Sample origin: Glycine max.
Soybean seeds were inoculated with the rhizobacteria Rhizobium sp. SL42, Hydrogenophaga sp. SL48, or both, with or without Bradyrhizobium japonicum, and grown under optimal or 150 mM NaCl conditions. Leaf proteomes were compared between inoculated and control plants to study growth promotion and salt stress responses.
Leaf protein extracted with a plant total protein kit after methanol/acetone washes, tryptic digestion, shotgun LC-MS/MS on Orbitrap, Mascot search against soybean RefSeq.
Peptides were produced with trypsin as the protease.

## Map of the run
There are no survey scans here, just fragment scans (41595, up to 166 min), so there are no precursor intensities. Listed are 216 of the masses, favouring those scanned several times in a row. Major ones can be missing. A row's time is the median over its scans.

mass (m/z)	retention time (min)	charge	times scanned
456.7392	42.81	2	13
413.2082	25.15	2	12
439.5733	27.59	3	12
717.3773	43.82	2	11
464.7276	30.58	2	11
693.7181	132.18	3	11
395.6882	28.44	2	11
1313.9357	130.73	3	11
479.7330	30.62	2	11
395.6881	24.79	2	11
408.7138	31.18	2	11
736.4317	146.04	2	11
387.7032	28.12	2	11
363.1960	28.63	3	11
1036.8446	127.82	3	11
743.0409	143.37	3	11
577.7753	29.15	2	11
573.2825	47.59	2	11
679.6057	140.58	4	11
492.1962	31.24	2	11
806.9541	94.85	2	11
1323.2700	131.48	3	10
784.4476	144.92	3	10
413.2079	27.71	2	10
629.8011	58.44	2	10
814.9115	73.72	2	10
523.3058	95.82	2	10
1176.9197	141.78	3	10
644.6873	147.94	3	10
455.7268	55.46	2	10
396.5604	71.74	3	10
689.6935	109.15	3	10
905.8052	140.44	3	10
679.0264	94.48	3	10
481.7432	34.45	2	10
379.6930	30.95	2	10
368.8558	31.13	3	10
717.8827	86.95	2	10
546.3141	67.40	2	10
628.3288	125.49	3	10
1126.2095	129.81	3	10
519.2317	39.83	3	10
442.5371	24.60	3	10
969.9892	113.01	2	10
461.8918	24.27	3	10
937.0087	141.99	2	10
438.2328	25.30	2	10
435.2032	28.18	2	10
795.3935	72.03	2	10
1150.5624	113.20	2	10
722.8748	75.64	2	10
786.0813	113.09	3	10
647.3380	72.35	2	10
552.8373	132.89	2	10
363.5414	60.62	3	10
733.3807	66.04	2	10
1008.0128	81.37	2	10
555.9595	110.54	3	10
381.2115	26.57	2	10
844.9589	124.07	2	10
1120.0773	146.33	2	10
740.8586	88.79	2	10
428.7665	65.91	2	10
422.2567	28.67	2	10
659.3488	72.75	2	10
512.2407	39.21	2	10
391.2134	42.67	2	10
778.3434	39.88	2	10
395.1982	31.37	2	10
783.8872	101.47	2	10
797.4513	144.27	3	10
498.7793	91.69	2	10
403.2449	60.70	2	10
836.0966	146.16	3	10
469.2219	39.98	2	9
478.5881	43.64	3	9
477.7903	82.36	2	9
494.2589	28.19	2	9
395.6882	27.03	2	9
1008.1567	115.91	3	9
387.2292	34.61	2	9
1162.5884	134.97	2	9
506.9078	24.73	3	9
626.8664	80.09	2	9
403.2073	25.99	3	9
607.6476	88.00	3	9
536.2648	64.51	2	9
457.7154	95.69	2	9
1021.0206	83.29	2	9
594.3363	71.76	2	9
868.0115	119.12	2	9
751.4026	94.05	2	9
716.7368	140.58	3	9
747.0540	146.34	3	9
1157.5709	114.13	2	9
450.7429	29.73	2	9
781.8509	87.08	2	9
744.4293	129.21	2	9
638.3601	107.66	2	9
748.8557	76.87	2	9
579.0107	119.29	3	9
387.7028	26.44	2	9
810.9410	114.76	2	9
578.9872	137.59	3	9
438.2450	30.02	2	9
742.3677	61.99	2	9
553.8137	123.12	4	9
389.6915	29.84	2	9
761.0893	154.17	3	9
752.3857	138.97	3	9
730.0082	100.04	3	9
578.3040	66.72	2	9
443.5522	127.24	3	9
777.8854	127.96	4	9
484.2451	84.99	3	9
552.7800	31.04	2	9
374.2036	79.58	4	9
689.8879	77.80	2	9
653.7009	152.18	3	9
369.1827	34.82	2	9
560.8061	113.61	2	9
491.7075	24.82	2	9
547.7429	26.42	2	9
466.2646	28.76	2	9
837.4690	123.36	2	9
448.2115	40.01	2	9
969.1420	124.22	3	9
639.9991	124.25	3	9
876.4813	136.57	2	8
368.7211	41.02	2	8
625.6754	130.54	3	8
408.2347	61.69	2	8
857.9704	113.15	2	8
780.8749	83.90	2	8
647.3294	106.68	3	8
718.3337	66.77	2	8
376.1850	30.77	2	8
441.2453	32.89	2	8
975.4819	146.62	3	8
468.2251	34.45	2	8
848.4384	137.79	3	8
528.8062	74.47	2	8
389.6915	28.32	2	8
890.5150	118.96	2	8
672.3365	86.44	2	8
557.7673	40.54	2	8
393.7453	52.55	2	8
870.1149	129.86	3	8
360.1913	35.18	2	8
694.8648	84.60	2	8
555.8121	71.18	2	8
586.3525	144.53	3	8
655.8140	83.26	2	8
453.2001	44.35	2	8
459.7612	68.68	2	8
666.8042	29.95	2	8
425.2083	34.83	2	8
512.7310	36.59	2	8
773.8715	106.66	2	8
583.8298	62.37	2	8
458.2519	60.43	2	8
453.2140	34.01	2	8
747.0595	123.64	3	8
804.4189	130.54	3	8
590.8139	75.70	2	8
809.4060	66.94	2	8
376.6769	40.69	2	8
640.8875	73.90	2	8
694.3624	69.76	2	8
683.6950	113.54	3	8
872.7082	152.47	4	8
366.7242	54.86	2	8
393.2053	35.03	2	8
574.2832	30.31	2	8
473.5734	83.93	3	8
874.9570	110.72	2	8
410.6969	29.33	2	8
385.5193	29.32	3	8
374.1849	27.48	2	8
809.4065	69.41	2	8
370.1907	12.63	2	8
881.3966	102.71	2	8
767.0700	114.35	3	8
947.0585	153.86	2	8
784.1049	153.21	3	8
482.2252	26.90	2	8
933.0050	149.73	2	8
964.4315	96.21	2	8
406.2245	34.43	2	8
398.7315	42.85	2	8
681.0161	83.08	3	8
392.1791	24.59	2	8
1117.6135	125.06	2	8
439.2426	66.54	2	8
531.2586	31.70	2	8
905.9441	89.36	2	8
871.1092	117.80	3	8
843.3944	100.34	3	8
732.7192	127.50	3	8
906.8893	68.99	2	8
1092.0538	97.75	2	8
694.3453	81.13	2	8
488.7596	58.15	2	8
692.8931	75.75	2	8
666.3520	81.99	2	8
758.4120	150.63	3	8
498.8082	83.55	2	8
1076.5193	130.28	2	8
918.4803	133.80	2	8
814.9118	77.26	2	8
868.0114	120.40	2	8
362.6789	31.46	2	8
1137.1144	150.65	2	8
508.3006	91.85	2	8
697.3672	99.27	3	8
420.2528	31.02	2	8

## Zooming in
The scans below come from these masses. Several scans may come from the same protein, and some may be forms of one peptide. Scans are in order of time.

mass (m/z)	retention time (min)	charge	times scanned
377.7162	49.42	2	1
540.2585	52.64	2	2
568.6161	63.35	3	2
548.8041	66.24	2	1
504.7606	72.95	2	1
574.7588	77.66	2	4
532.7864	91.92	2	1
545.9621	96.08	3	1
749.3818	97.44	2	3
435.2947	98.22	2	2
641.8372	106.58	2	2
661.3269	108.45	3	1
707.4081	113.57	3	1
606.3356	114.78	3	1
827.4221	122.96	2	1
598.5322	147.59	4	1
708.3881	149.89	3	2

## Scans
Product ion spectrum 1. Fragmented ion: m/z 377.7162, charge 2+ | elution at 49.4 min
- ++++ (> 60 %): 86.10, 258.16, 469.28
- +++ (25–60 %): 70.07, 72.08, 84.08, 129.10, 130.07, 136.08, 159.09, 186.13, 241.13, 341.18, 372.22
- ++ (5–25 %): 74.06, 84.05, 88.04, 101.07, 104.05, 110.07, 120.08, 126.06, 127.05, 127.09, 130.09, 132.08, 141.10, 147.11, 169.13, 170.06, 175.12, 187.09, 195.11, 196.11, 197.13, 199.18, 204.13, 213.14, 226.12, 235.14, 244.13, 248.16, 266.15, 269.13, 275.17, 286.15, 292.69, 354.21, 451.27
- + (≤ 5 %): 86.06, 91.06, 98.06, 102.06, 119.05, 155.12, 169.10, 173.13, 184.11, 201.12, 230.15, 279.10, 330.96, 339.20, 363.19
Peptide candidates: {"WVPPAGK": "99%"}
Source protein: Branched-chain-amino-acid aminotransferase (LOC100798328, C6T8V8)
Labelled peaks:
| m/z | ion |
|---|---|
| 70.07 | imm. P |
| 72.08 | imm. V |
| 84.08 | imm. K-NH3 |
| 129.10 | y1-H2O |
| 130.09 | y1-NH3 |
| 147.11 | y1 |
| 159.09 | imm. W |
| 204.13 | y2 |
| 226.12 | int. PAG |
| 235.14 | y5 2+ |
| 258.16 | a2 |
| 266.15 | int. PPA |
| 275.17 | y3 |
| 286.15 | b2 |
| 354.21 | y4-H2O |
| 372.22 | y4 |
| 469.28 | y5 |

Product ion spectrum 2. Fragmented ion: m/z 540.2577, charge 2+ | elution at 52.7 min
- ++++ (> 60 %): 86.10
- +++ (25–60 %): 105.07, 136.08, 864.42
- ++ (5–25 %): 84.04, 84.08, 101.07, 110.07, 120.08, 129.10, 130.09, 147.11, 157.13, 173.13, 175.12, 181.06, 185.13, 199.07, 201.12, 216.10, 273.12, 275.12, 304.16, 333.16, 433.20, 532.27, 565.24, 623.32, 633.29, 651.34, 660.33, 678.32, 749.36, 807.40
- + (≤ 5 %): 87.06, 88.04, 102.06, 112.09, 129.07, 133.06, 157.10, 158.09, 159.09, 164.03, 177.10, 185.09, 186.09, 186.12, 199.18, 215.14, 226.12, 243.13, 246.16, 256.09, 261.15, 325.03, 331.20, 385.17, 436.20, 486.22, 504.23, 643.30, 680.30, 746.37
Peptide candidates: {"SQGFQVEER": "99%"}
Source protein: Branched-chain-amino-acid aminotransferase (LOC100798328, C6T8V8)
Labelled peaks:
| m/z | ion |
|---|---|
| 84.04 | imm. E-H2O |
| 101.07 | imm. Q |
| 102.06 | imm. E |
| 112.09 | imm. R-NH3 |
| 120.08 | imm. F |
| 158.09 | y1-NH3 |
| 175.12 | y1 |
| 199.07 | b2-NH3 |
| 216.10 | b2 |
| 256.09 | b3-NH3 |
| 273.12 | b3 |
| 304.16 | y2 |
| 333.16 | int. QGF |
| 433.20 | y3 |
| 532.27 | y4 |
| 643.30 | y5-NH3 |
| 660.33 | y5 |
| 807.40 | y6 |
| 864.42 | y7 |

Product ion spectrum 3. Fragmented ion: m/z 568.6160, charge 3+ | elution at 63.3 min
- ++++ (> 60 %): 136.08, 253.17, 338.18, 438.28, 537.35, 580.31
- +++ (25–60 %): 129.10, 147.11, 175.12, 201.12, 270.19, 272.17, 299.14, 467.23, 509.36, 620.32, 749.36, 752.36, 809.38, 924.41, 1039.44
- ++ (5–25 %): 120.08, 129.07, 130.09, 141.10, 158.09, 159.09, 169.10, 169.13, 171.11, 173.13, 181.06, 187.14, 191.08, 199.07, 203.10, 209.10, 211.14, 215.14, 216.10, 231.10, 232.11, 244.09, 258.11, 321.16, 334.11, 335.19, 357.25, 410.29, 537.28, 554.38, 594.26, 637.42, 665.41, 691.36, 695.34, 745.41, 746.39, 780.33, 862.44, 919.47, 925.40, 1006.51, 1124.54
Peptide candidates: {"IRPAVQDDGGDIEYR": "99%"}
Source protein: Scaffold protein Nfu/NifU N-terminal domain-containing protein (LOC100804713, I1NJ75)
Labelled peaks:
| m/z | ion |
|---|---|
| 136.08 | imm. Y |
| 141.10 | int. PA-CO |
| 158.09 | y1-NH3 |
| 169.10 | int. PA |
| 171.11 | int. AV |
| 175.12 | y1 |
| 216.10 | int. QD-CO |
| 244.09 | int. QD |
| 253.17 | b2-NH3 |
| 270.19 | b2 |
| 321.16 | y2-NH3 |
| 338.18 | y2 |
| 410.29 | a4 |
| 438.28 | b4 |
| 467.23 | y3 |
| 509.36 | a5 |
| 537.35 | b5 |
| 580.31 | y4 |
| 665.41 | b6 |
| 695.34 | y5 |
| 752.36 | y6 |
| 809.38 | y7 |
| 924.41 | y8 |
| 1039.44 | y9 |
| 1124.54 | b11 |

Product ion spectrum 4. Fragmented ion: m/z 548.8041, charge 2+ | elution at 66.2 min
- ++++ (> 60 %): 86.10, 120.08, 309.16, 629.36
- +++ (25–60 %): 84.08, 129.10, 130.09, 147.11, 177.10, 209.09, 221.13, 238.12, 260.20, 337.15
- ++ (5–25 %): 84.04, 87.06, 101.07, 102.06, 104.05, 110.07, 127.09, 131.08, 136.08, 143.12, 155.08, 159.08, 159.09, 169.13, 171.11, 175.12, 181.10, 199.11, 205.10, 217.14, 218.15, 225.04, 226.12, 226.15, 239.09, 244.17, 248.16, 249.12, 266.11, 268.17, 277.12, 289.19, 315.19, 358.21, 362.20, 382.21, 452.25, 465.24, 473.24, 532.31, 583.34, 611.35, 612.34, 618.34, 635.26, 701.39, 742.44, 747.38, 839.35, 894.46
Peptide candidates: {"EPGALPGINTK": "99%"}
Source protein: a variant or close relative of Lactoylglutathione lyase (GLYI-8, A0A0R0IK92)
Labelled peaks:
| m/z | ion |
|---|---|
| 84.04 | imm. E-H2O |
| 84.08 | imm. K-NH3 |
| 86.10 | imm. L/I |
| 87.06 | imm. N |
| 102.06 | a1 |
| 129.10 | y1-H2O |
| 130.09 | y1-NH3 |
| 147.11 | y1 |
| 199.11 | a2 |
| 209.09 | b2-H2O |
| 226.12 | int. PGA |
| 248.16 | y2 |
| 266.11 | b3-H2O |
| 268.17 | int. LPG |
| 315.19 | y6 2+ |
| 337.15 | b4-H2O |
| 362.20 | y3 |
| 382.21 | int. PGIN |
| 532.31 | y5 |
| 611.35 | y6-H2O |
| 612.34 | y6-NH3 |
| 629.36 | y6 |

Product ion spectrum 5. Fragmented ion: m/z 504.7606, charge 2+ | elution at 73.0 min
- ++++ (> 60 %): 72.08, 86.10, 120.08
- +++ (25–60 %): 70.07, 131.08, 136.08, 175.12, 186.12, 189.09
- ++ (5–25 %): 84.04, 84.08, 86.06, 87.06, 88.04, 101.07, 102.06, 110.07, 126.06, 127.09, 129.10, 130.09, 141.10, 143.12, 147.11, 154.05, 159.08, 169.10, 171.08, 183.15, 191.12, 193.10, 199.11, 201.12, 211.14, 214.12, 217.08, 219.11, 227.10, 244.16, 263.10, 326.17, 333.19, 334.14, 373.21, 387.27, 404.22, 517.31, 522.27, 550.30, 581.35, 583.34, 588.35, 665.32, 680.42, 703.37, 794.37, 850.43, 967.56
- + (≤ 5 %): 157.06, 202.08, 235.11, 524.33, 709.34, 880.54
Peptide candidates: {"SAFDALAASR": "99%"}
Source protein: Aldehyde dehydrogenase (ALDH3H4, I1MA57)
Labelled peaks:
| m/z | ion |
|---|---|
| 86.10 | imm. L/I |
| 88.04 | imm. D |
| 120.08 | imm. F |
| 131.08 | a2 |
| 159.08 | b2 |
| 175.12 | y1 |
| 333.19 | y3 |
| 334.14 | int. AFD |
| 404.22 | y4 |
| 517.31 | y5 |
| 588.35 | y6 |
| 703.37 | y7 |
| 850.43 | y8 |
Probably mixed in: SESNQSSLVGHLVR (3+, m/z 504.93): b2 217.08, y3 387.27, y4 524.33, y5 581.35, y6 680.42, y8 880.54, y9 967.56

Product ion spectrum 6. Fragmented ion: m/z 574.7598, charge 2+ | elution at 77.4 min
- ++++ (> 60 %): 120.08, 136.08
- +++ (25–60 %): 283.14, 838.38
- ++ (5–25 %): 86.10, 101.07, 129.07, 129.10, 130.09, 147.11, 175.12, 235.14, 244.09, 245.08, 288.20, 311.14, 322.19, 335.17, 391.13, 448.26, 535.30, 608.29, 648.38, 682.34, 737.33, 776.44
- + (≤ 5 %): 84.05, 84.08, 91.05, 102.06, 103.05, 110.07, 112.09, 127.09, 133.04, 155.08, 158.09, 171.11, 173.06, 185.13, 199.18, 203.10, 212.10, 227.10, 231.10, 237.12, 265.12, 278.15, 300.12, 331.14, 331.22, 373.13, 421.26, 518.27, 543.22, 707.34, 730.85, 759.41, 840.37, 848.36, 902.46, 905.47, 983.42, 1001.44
Peptide candidates: {"FYTEC(cam)LGMK": "99%"}
Source protein: Lactoylglutathione lyase (GLYI-8, A0A0R0IK92)
Labelled peaks:
| m/z | ion |
|---|---|
| 84.05 | imm. E-H2O |
| 84.08 | imm. K-NH3 |
| 86.10 | imm. L/I |
| 102.06 | imm. E |
| 120.08 | imm. F |
| 129.10 | y1-H2O |
| 130.09 | y1-NH3 |
| 133.04 | imm. C(cam) |
| 136.08 | imm. Y |
| 147.11 | y1 |
| 171.11 | int. LG |
| 203.10 | int. TE-CO |
| 231.10 | int. TE |
| 237.12 | int. YT-CO |
| 265.12 | int. YT |
| 278.15 | y2 |
| 283.14 | a2 |
| 311.14 | b2 |
| 331.14 | int. C(cam)LG |
| 335.17 | y3 |
| 391.13 | int. TEC(cam) |
| 448.26 | y4 |
| 608.29 | y5 |
| 737.33 | y6 |
| 838.38 | y7 |
| 983.42 | y8-H2O |
| 1001.44 | y8 |
Probably mixed in: AGDEQLNVFR (2+, m/z 574.79): b2 129.07, y1 175.12, b3 244.09, y2 322.19, b4 373.13, y3 421.26, y4 535.30, y5 648.38, y6 776.44

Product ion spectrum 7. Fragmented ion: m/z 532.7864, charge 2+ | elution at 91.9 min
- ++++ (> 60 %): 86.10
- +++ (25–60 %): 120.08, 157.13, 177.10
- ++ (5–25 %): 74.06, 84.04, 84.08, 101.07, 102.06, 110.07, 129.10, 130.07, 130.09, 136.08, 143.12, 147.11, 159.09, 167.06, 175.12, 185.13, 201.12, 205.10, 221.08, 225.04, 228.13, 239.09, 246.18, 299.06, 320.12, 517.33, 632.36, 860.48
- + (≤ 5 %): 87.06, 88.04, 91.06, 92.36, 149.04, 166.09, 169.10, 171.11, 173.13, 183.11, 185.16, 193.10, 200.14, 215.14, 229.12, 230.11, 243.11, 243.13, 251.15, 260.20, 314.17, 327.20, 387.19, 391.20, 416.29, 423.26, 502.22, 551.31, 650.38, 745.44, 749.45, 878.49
Peptide candidates: {"GFDLDTGIVK": "99%"}
Source protein: Scaffold protein Nfu/NifU N-terminal domain-containing protein (LOC100804713, I1NJ75)
Labelled peaks:
| m/z | ion |
|---|---|
| 74.06 | imm. T |
| 84.08 | imm. K-NH3 |
| 86.10 | imm. L/I |
| 88.04 | imm. D |
| 120.08 | imm. F |
| 129.10 | y1-H2O |
| 130.09 | y1-NH3 |
| 143.12 | int. GI-CO |
| 147.11 | y1 |
| 171.11 | int. GI |
| 177.10 | a2 |
| 201.12 | int. DL-CO |
| 205.10 | b2 |
| 229.12 | int. DL |
| 246.18 | y2 |
| 320.12 | b3 |
| 387.19 | int. LDTG |
| 416.29 | y4 |
| 517.33 | y5 |
| 632.36 | y6 |
| 745.44 | y7 |
| 860.48 | y8 |
Probably mixed in: ALEVVQYIK (2+, m/z 531.81): b2 185.13, y2 260.20, b3 314.17, y3 423.26, y5 650.38, y6 749.45

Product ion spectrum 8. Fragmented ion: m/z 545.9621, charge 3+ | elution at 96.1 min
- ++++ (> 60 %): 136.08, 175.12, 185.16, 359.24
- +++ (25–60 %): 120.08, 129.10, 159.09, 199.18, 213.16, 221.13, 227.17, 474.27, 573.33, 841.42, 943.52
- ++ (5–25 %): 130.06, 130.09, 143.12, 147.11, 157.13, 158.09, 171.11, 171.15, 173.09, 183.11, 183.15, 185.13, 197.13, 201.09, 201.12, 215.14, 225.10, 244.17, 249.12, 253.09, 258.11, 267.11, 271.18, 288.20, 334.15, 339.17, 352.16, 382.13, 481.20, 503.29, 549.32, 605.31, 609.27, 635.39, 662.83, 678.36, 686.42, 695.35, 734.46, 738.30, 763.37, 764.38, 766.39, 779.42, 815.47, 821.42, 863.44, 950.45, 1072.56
Peptide candidates: {"LVVDHEQEIVDALR": "99%"}
Source protein: Aldehyde dehydrogenase (ALDH3H4, I1MA57)
Labelled peaks:
| m/z | ion |
|---|---|
| 158.09 | y1-NH3 |
| 175.12 | y1 |
| 185.16 | a2 |
| 213.16 | b2 |
| 271.18 | y2-NH3 |
| 288.20 | y2 |
| 352.16 | int. VDH |
| 359.24 | y3 |
| 382.13 | int. DHE |
| 474.27 | y4 |
| 481.20 | int. VDHE |
| 573.33 | y5 |
| 605.31 | y10 2+ |
| 662.83 | y11 2+ |
| 686.42 | y6 |
| 815.47 | y7 |
| 821.42 | b7 |
| 943.52 | y8 |
| 950.45 | b8 |
| 1072.56 | y9 |

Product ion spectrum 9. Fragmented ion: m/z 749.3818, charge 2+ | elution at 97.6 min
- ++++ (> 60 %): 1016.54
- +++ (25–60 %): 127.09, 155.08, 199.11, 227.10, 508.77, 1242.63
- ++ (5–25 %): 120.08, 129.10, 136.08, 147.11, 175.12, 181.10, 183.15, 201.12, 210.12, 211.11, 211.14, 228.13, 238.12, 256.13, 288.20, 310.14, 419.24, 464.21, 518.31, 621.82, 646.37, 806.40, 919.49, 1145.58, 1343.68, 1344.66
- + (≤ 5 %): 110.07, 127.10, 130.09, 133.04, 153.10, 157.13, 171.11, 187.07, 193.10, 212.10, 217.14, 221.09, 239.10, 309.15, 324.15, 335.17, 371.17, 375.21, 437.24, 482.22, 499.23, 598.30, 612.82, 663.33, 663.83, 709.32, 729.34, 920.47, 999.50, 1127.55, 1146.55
Peptide candidates: {"GPTPEPLC(cam)QVMLR": "99%"}
Source protein: Lactoylglutathione lyase (GLYI-8, A0A0R0IK92)
Labelled peaks:
| m/z | ion |
|---|---|
| 127.09 | a2 |
| 133.04 | imm. C(cam) |
| 155.08 | b2 |
| 171.11 | int. PT-CO |
| 175.12 | y1 |
| 181.10 | int. PT-H2O |
| 183.15 | int. PL-CO |
| 199.11 | int. PT |
| 211.14 | int. PL |
| 227.10 | int. PE |
| 228.13 | a3 |
| 238.12 | b3-H2O |
| 256.13 | b3 |
| 288.20 | y2 |
| 324.15 | int. PEP |
| 335.17 | b4-H2O |
| 371.17 | int. PLC(cam) |
| 419.24 | y3 |
| 437.24 | int. PEPL |
| 464.21 | b5-H2O |
| 482.22 | b5 |
| 499.23 | int. PLC(cam)Q |
| 508.77 | y8 2+ |
| 518.31 | y4 |
| 598.30 | int. PLC(cam)QV |
| 612.82 | y10-H2O 2+ |
| 621.82 | y10 2+ |
| 646.37 | y5 |
| 663.83 | y11-NH3 2+ |
| 729.34 | int. PLC(cam)QVM |
| 806.40 | y6 |
| 999.50 | y8-NH3 |
| 1016.54 | y8 |
| 1145.58 | y9 |
| 1242.63 | y10 |
| 1343.68 | y11 |

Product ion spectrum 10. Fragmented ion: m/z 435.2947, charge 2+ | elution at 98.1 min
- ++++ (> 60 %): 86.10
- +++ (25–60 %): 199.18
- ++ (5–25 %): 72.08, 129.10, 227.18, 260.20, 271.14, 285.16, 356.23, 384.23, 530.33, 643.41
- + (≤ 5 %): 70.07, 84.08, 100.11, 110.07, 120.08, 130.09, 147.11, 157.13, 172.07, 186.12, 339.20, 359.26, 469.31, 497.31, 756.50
Peptide candidates: {"LLLGNVLK": "99%"}
Source protein: Peptidase M50 domain-containing protein (LOC100778800, I1JI75)
Labelled peaks:
| m/z | ion |
|---|---|
| 72.08 | imm. V |
| 84.08 | imm. K-NH3 |
| 86.10 | imm. L/I |
| 129.10 | y1-H2O |
| 130.09 | y1-NH3 |
| 147.11 | y1 |
| 172.07 | int. GN |
| 199.18 | a2 |
| 227.18 | b2 |
| 260.20 | y2 |
| 271.14 | int. GNV |
| 285.16 | int. LGN |
| 359.26 | y3 |
| 384.23 | int. LGNV |
| 530.33 | y5 |
| 643.41 | y6 |
| 756.50 | y7 |

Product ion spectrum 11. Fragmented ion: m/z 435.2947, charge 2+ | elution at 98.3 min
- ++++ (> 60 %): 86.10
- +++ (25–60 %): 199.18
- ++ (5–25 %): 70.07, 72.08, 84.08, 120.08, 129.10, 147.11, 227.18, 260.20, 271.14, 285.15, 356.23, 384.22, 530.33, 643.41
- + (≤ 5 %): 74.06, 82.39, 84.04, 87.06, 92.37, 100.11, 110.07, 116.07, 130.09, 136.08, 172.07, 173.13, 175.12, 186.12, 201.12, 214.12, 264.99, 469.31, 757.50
The same precursor as scan 10 and at about the same time. The peaks in common include that scan's b2, y1, y2, y5 and y6.
Peptide candidates: {"LLLGNVLK": "90%"}
Source protein: Peptidase M50 domain-containing protein (LOC100778800, I1JI75)
Labelled peaks:
| m/z | ion |
|---|---|
| 72.08 | imm. V |
| 84.08 | imm. K-NH3 |
| 86.10 | imm. L/I |
| 87.06 | imm. N |
| 129.10 | y1-H2O |
| 130.09 | y1-NH3 |
| 147.11 | y1 |
| 172.07 | int. GN |
| 186.12 | int. NV-CO |
| 199.18 | a2 |
| 214.12 | int. NV |
| 227.18 | b2 |
| 260.20 | y2 |
| 271.14 | int. GNV |
| 285.15 | int. LGN |
| 384.22 | int. LGNV |
| 530.33 | y5 |
| 643.41 | y6 |

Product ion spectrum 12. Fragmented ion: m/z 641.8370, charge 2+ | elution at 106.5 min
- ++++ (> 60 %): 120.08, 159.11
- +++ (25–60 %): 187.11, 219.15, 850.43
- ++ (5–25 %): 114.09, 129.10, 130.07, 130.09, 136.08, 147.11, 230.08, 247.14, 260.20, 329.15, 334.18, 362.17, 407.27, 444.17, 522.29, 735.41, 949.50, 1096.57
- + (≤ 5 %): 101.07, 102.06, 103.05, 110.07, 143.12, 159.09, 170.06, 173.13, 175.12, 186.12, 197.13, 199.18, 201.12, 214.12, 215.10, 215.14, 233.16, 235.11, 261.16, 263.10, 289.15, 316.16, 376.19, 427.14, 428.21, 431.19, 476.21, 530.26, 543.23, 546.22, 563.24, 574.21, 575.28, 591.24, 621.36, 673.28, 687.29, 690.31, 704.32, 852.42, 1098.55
Peptide candidates: {"SVFVDNVDFLK": "99%"}
Source protein: Lactoylglutathione lyase (GLYI-8, A0A0R0IK92)
Labelled peaks:
| m/z | ion |
|---|---|
| 120.08 | imm. F |
| 129.10 | y1-H2O |
| 130.09 | y1-NH3 |
| 147.11 | y1 |
| 159.11 | a2 |
| 186.12 | int. NV-CO |
| 187.11 | b2 |
| 214.12 | int. NV |
| 215.10 | int. VD |
| 219.15 | int. VF-CO |
| 230.08 | int. DN |
| 233.16 | int. FL-CO |
| 235.11 | int. DF-CO |
| 247.14 | int. VF |
| 260.20 | y2 |
| 261.16 | int. FL |
| 263.10 | int. DF |
| 316.16 | b3-H2O |
| 329.15 | int. VDN |
| 334.18 | b3 |
| 362.17 | int. FVD |
| 376.19 | int. DFL |
| 407.27 | y3 |
| 428.21 | int. VDNV |
| 444.17 | int. DNVD |
| 476.21 | int. FVDN |
| 522.29 | y4 |
| 530.26 | b5-H2O |
| 621.36 | y5 |
| 735.41 | y6 |
| 850.43 | y7 |
| 949.50 | y8 |
| 1096.57 | y9 |

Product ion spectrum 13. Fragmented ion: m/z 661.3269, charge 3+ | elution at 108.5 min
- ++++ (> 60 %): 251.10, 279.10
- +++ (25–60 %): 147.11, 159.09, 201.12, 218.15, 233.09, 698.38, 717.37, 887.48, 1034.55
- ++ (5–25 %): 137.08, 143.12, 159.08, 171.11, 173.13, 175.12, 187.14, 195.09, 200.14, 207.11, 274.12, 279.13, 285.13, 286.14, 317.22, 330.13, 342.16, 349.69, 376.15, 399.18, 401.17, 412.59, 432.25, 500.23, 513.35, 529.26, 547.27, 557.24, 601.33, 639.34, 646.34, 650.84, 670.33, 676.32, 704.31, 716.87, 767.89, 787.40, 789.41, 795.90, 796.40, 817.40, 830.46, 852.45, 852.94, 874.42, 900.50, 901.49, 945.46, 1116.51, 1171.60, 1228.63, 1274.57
Peptide candidates: {"YDIGTGFGHFGIAVDDVAK": "99%"}
Source protein: Lactoylglutathione lyase (GLYI-8, A0A0R0IK92)
Labelled peaks:
| m/z | ion |
|---|---|
| 143.12 | int. IG-CO |
| 147.11 | y1 |
| 159.08 | int. GT |
| 171.11 | int. IG |
| 195.09 | int. GH |
| 200.14 | y2-H2O |
| 201.12 | y2-NH3 |
| 218.15 | y2 |
| 251.10 | a2 |
| 279.10 | b2 |
| 285.13 | int. HF |
| 286.14 | int. DIG |
| 317.22 | y3 |
| 330.13 | int. VDD |
| 342.16 | int. FGH |
| 399.18 | int. GFGH |
| 401.17 | int. AVDD |
| 432.25 | y4 |
| 529.26 | y5-H2O |
| 547.27 | y5 |
| 646.34 | y6 |
| 716.87 | y14 2+ |
| 717.37 | y7 |
| 787.40 | y16-NH3 2+ |
| 795.90 | y16 2+ |
| 796.40 | y16 2+ isotope |
| 830.46 | y8 |
| 852.45 | y17 2+ |
| 887.48 | y9 |
| 1034.55 | y10 |
| 1171.60 | y11 |
| 1228.63 | y12 |

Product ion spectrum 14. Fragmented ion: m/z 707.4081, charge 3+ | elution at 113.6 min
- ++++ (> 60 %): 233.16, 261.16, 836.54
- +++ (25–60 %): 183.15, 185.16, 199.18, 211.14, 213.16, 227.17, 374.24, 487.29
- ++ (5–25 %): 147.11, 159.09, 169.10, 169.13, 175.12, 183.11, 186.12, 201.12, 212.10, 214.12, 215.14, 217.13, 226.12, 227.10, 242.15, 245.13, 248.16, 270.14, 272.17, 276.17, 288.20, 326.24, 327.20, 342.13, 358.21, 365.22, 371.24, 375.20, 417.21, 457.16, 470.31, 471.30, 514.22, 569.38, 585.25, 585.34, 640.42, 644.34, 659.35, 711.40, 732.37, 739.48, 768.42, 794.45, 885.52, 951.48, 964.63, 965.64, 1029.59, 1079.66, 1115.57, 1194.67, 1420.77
Peptide candidates: {"LFLLVNPEDDKPVAVVVPR": "99%"}
Source protein: Peptidase M50 domain-containing protein (LOC100778800, I1JI75)
Labelled peaks:
| m/z | ion |
|---|---|
| 175.12 | y1 |
| 186.12 | y3 2+ |
| 233.16 | a2 |
| 261.16 | b2 |
| 272.17 | y2 |
| 326.24 | int. LLV |
| 327.20 | int. LVN |
| 342.13 | int. PED |
| 371.24 | y3 |
| 374.24 | b3 |
| 457.16 | int. PEDD |
| 470.31 | y4 |
| 569.38 | y5 |
| 585.25 | int. PEDDK |
| 640.42 | y6 |
| 739.48 | y7 |
| 836.54 | y8 |
| 964.63 | y9 |
| 1079.66 | y10 |
| 1194.67 | y11 |
| 1420.77 | y13 |
Probably mixed in: FPIINPATEDIIGHIPAATK (3+, m/z 706.72): y1 147.11, b2 245.13, y2 248.16, b3 358.21, y5 487.29, b5 585.34, y8 794.45

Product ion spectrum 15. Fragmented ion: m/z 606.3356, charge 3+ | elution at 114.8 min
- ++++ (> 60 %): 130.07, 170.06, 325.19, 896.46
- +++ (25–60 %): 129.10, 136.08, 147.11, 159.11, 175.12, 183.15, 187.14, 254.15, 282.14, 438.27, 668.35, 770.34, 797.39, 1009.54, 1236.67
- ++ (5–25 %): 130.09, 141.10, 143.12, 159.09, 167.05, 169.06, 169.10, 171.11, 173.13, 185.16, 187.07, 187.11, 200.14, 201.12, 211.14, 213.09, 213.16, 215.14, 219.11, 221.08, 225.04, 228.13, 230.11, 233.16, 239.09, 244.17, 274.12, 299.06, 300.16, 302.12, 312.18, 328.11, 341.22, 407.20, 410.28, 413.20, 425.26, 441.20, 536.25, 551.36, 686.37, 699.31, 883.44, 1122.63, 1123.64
Peptide candidates: {"EGLAPINLIVENELHR": "99%"}
Source protein: Branched-chain-amino-acid aminotransferase (LOC100798328, C6T8V8)
Labelled peaks:
| m/z | ion |
|---|---|
| 169.06 | b2-H2O |
| 175.12 | y1 |
| 187.07 | b2 |
| 282.14 | b3-H2O |
| 300.16 | b3 |
| 312.18 | y2 |
| 325.19 | int. PIN |
| 341.22 | int. INL |
| 425.26 | y3 |
| 438.27 | int. PINL |
| 551.36 | int. PINLI |
| 668.35 | y5 |
| 797.39 | y6 |
| 896.46 | y7 |
| 1009.54 | y8 |
| 1122.63 | y9 |
| 1236.67 | y10 |

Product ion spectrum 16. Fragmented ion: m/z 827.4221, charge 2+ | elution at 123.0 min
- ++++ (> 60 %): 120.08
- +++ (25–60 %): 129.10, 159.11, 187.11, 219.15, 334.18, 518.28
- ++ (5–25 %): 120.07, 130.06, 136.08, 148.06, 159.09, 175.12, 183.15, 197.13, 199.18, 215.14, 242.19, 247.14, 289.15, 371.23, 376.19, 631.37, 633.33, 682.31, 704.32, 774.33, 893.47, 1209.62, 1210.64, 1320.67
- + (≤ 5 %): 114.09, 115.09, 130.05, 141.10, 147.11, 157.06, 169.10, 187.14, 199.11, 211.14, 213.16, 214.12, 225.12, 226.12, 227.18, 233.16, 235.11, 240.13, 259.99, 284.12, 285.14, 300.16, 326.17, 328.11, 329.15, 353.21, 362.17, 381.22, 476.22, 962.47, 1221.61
Against scan 12, the neutral mass is about 371.17 Da heavier. The peaks in common include scan 12's b2 and b3. Moved by the same mass: scan 12's y1 to 518.28 (y4 here), y2 to 631.37 (y5 here), y4 to 893.47 (y7 here), y7 to 1221.61 (y10 here), y8 to 1320.67 (y11 here).
Peptide candidates: {"SVFVDNVDFLKELE": "99%"}
Source protein: Lactoylglutathione lyase (GLYI-8, A0A0R0IK92)
Labelled peaks:
| m/z | ion |
|---|---|
| 120.08 | imm. F |
| 130.05 | y1-H2O |
| 148.06 | y1 |
| 159.11 | a2 |
| 169.10 | b2-H2O |
| 187.11 | b2 |
| 214.12 | int. NV |
| 219.15 | int. VF-CO |
| 242.19 | int. LK |
| 247.14 | int. VF |
| 329.15 | int. VDN |
| 334.18 | b3 |
| 362.17 | int. FVD |
| 371.23 | int. LKE |
| 376.19 | int. DFL |
| 476.22 | int. FVDN |
| 518.28 | y4 |
| 631.37 | y5 |
| 893.47 | y7 |
| 1221.61 | y10 |
| 1320.67 | y11 |

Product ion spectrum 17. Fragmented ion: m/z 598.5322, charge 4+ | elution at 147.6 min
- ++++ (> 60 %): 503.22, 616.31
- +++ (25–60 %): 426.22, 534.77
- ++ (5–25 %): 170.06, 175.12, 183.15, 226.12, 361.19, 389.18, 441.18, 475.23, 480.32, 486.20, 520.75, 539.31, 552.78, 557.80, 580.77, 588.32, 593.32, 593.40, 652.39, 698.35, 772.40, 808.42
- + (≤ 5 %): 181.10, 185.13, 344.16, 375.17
Peptide candidates: unidentified

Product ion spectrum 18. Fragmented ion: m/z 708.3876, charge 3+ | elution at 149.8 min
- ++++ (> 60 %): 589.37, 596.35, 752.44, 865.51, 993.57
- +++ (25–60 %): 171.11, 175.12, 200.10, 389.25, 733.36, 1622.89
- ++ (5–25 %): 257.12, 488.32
Peptide candidates: {"VAYGDGIGVVAQQLYTVLTR": "90%"}
Source protein: Branched-chain-amino-acid aminotransferase (LOC100798328, C6T8V8)
Labelled peaks:
| m/z | ion |
|---|---|
| 171.11 | b2 |
| 175.12 | y1 |
| 200.10 | int. AQ |
| 257.12 | int. QQ |
| 389.25 | y3 |
| 488.32 | y4 |
| 589.37 | y5 |
| 733.36 | b8 |
| 752.44 | y6 |
| 865.51 | y7 |
| 993.57 | y8 |

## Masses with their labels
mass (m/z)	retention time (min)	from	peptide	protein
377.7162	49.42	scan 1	WVPPAGK	Branched-chain-amino-acid aminotransferase (C6T8V8)
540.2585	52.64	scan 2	SQGFQVEER	Branched-chain-amino-acid aminotransferase (C6T8V8)
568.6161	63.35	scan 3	IRPAVQDDGGDIEYR	Scaffold protein Nfu/NifU N-terminal domain-containing protein (I1NJ75)
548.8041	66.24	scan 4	EPGALPGINTK	a variant or close relative of GLYI-8
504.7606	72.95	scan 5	SAFDALAASR	ALDH3H4
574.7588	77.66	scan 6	FYTEC(cam)LGMK	GLYI-8
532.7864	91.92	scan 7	GFDLDTGIVK	Scaffold protein Nfu/NifU N-terminal domain-containing protein (I1NJ75)
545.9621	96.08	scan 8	LVVDHEQEIVDALR	ALDH3H4
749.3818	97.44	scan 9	GPTPEPLC(cam)QVMLR	GLYI-8
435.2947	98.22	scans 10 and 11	LLLGNVLK	Peptidase M50 domain-containing protein (I1JI75)
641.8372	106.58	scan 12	SVFVDNVDFLK	GLYI-8
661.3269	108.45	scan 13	YDIGTGFGHFGIAVDDVAK	GLYI-8
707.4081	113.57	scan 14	LFLLVNPEDDKPVAVVVPR	Peptidase M50 domain-containing protein (I1JI75)
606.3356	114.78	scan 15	EGLAPINLIVENELHR	Branched-chain-amino-acid aminotransferase (C6T8V8)
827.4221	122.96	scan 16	SVFVDNVDFLKELE	GLYI-8
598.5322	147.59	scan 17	unknown	-
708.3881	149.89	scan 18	VAYGDGIGVVAQQLYTVLTR	Branched-chain-amino-acid aminotransferase (C6T8V8)

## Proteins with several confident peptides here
- Scans 1, 2, 15 and 18: 4 peptides of Branched-chain-amino-acid aminotransferase (LOC100798328, C6T8V8). These scans cover residues 189-195, 234-249, 333-341 and 376-395 of its 412 residues.
- Scans 3 and 7: 2 peptides of Scaffold protein Nfu/NifU N-terminal domain-containing protein (LOC100804713, I1NJ75). These scans cover residues 190-214 of its 267 residues.
- Scans 4, 6, 9, 12, 13 and 16: 6 peptides of Lactoylglutathione lyase (GLYI-8, A0A0R0IK92) or of its close relatives.
- Scans 5 and 8: 2 peptides of Aldehyde dehydrogenase (ALDH3H4, I1MA57). These scans cover residues 18-27 and 57-70 of its 496 residues.
- Scans 10, 11 and 14: 2 peptides of Peptidase M50 domain-containing protein (LOC100778800, I1JI75). These scans cover residues 209-227 and 390-397 of its 523 residues.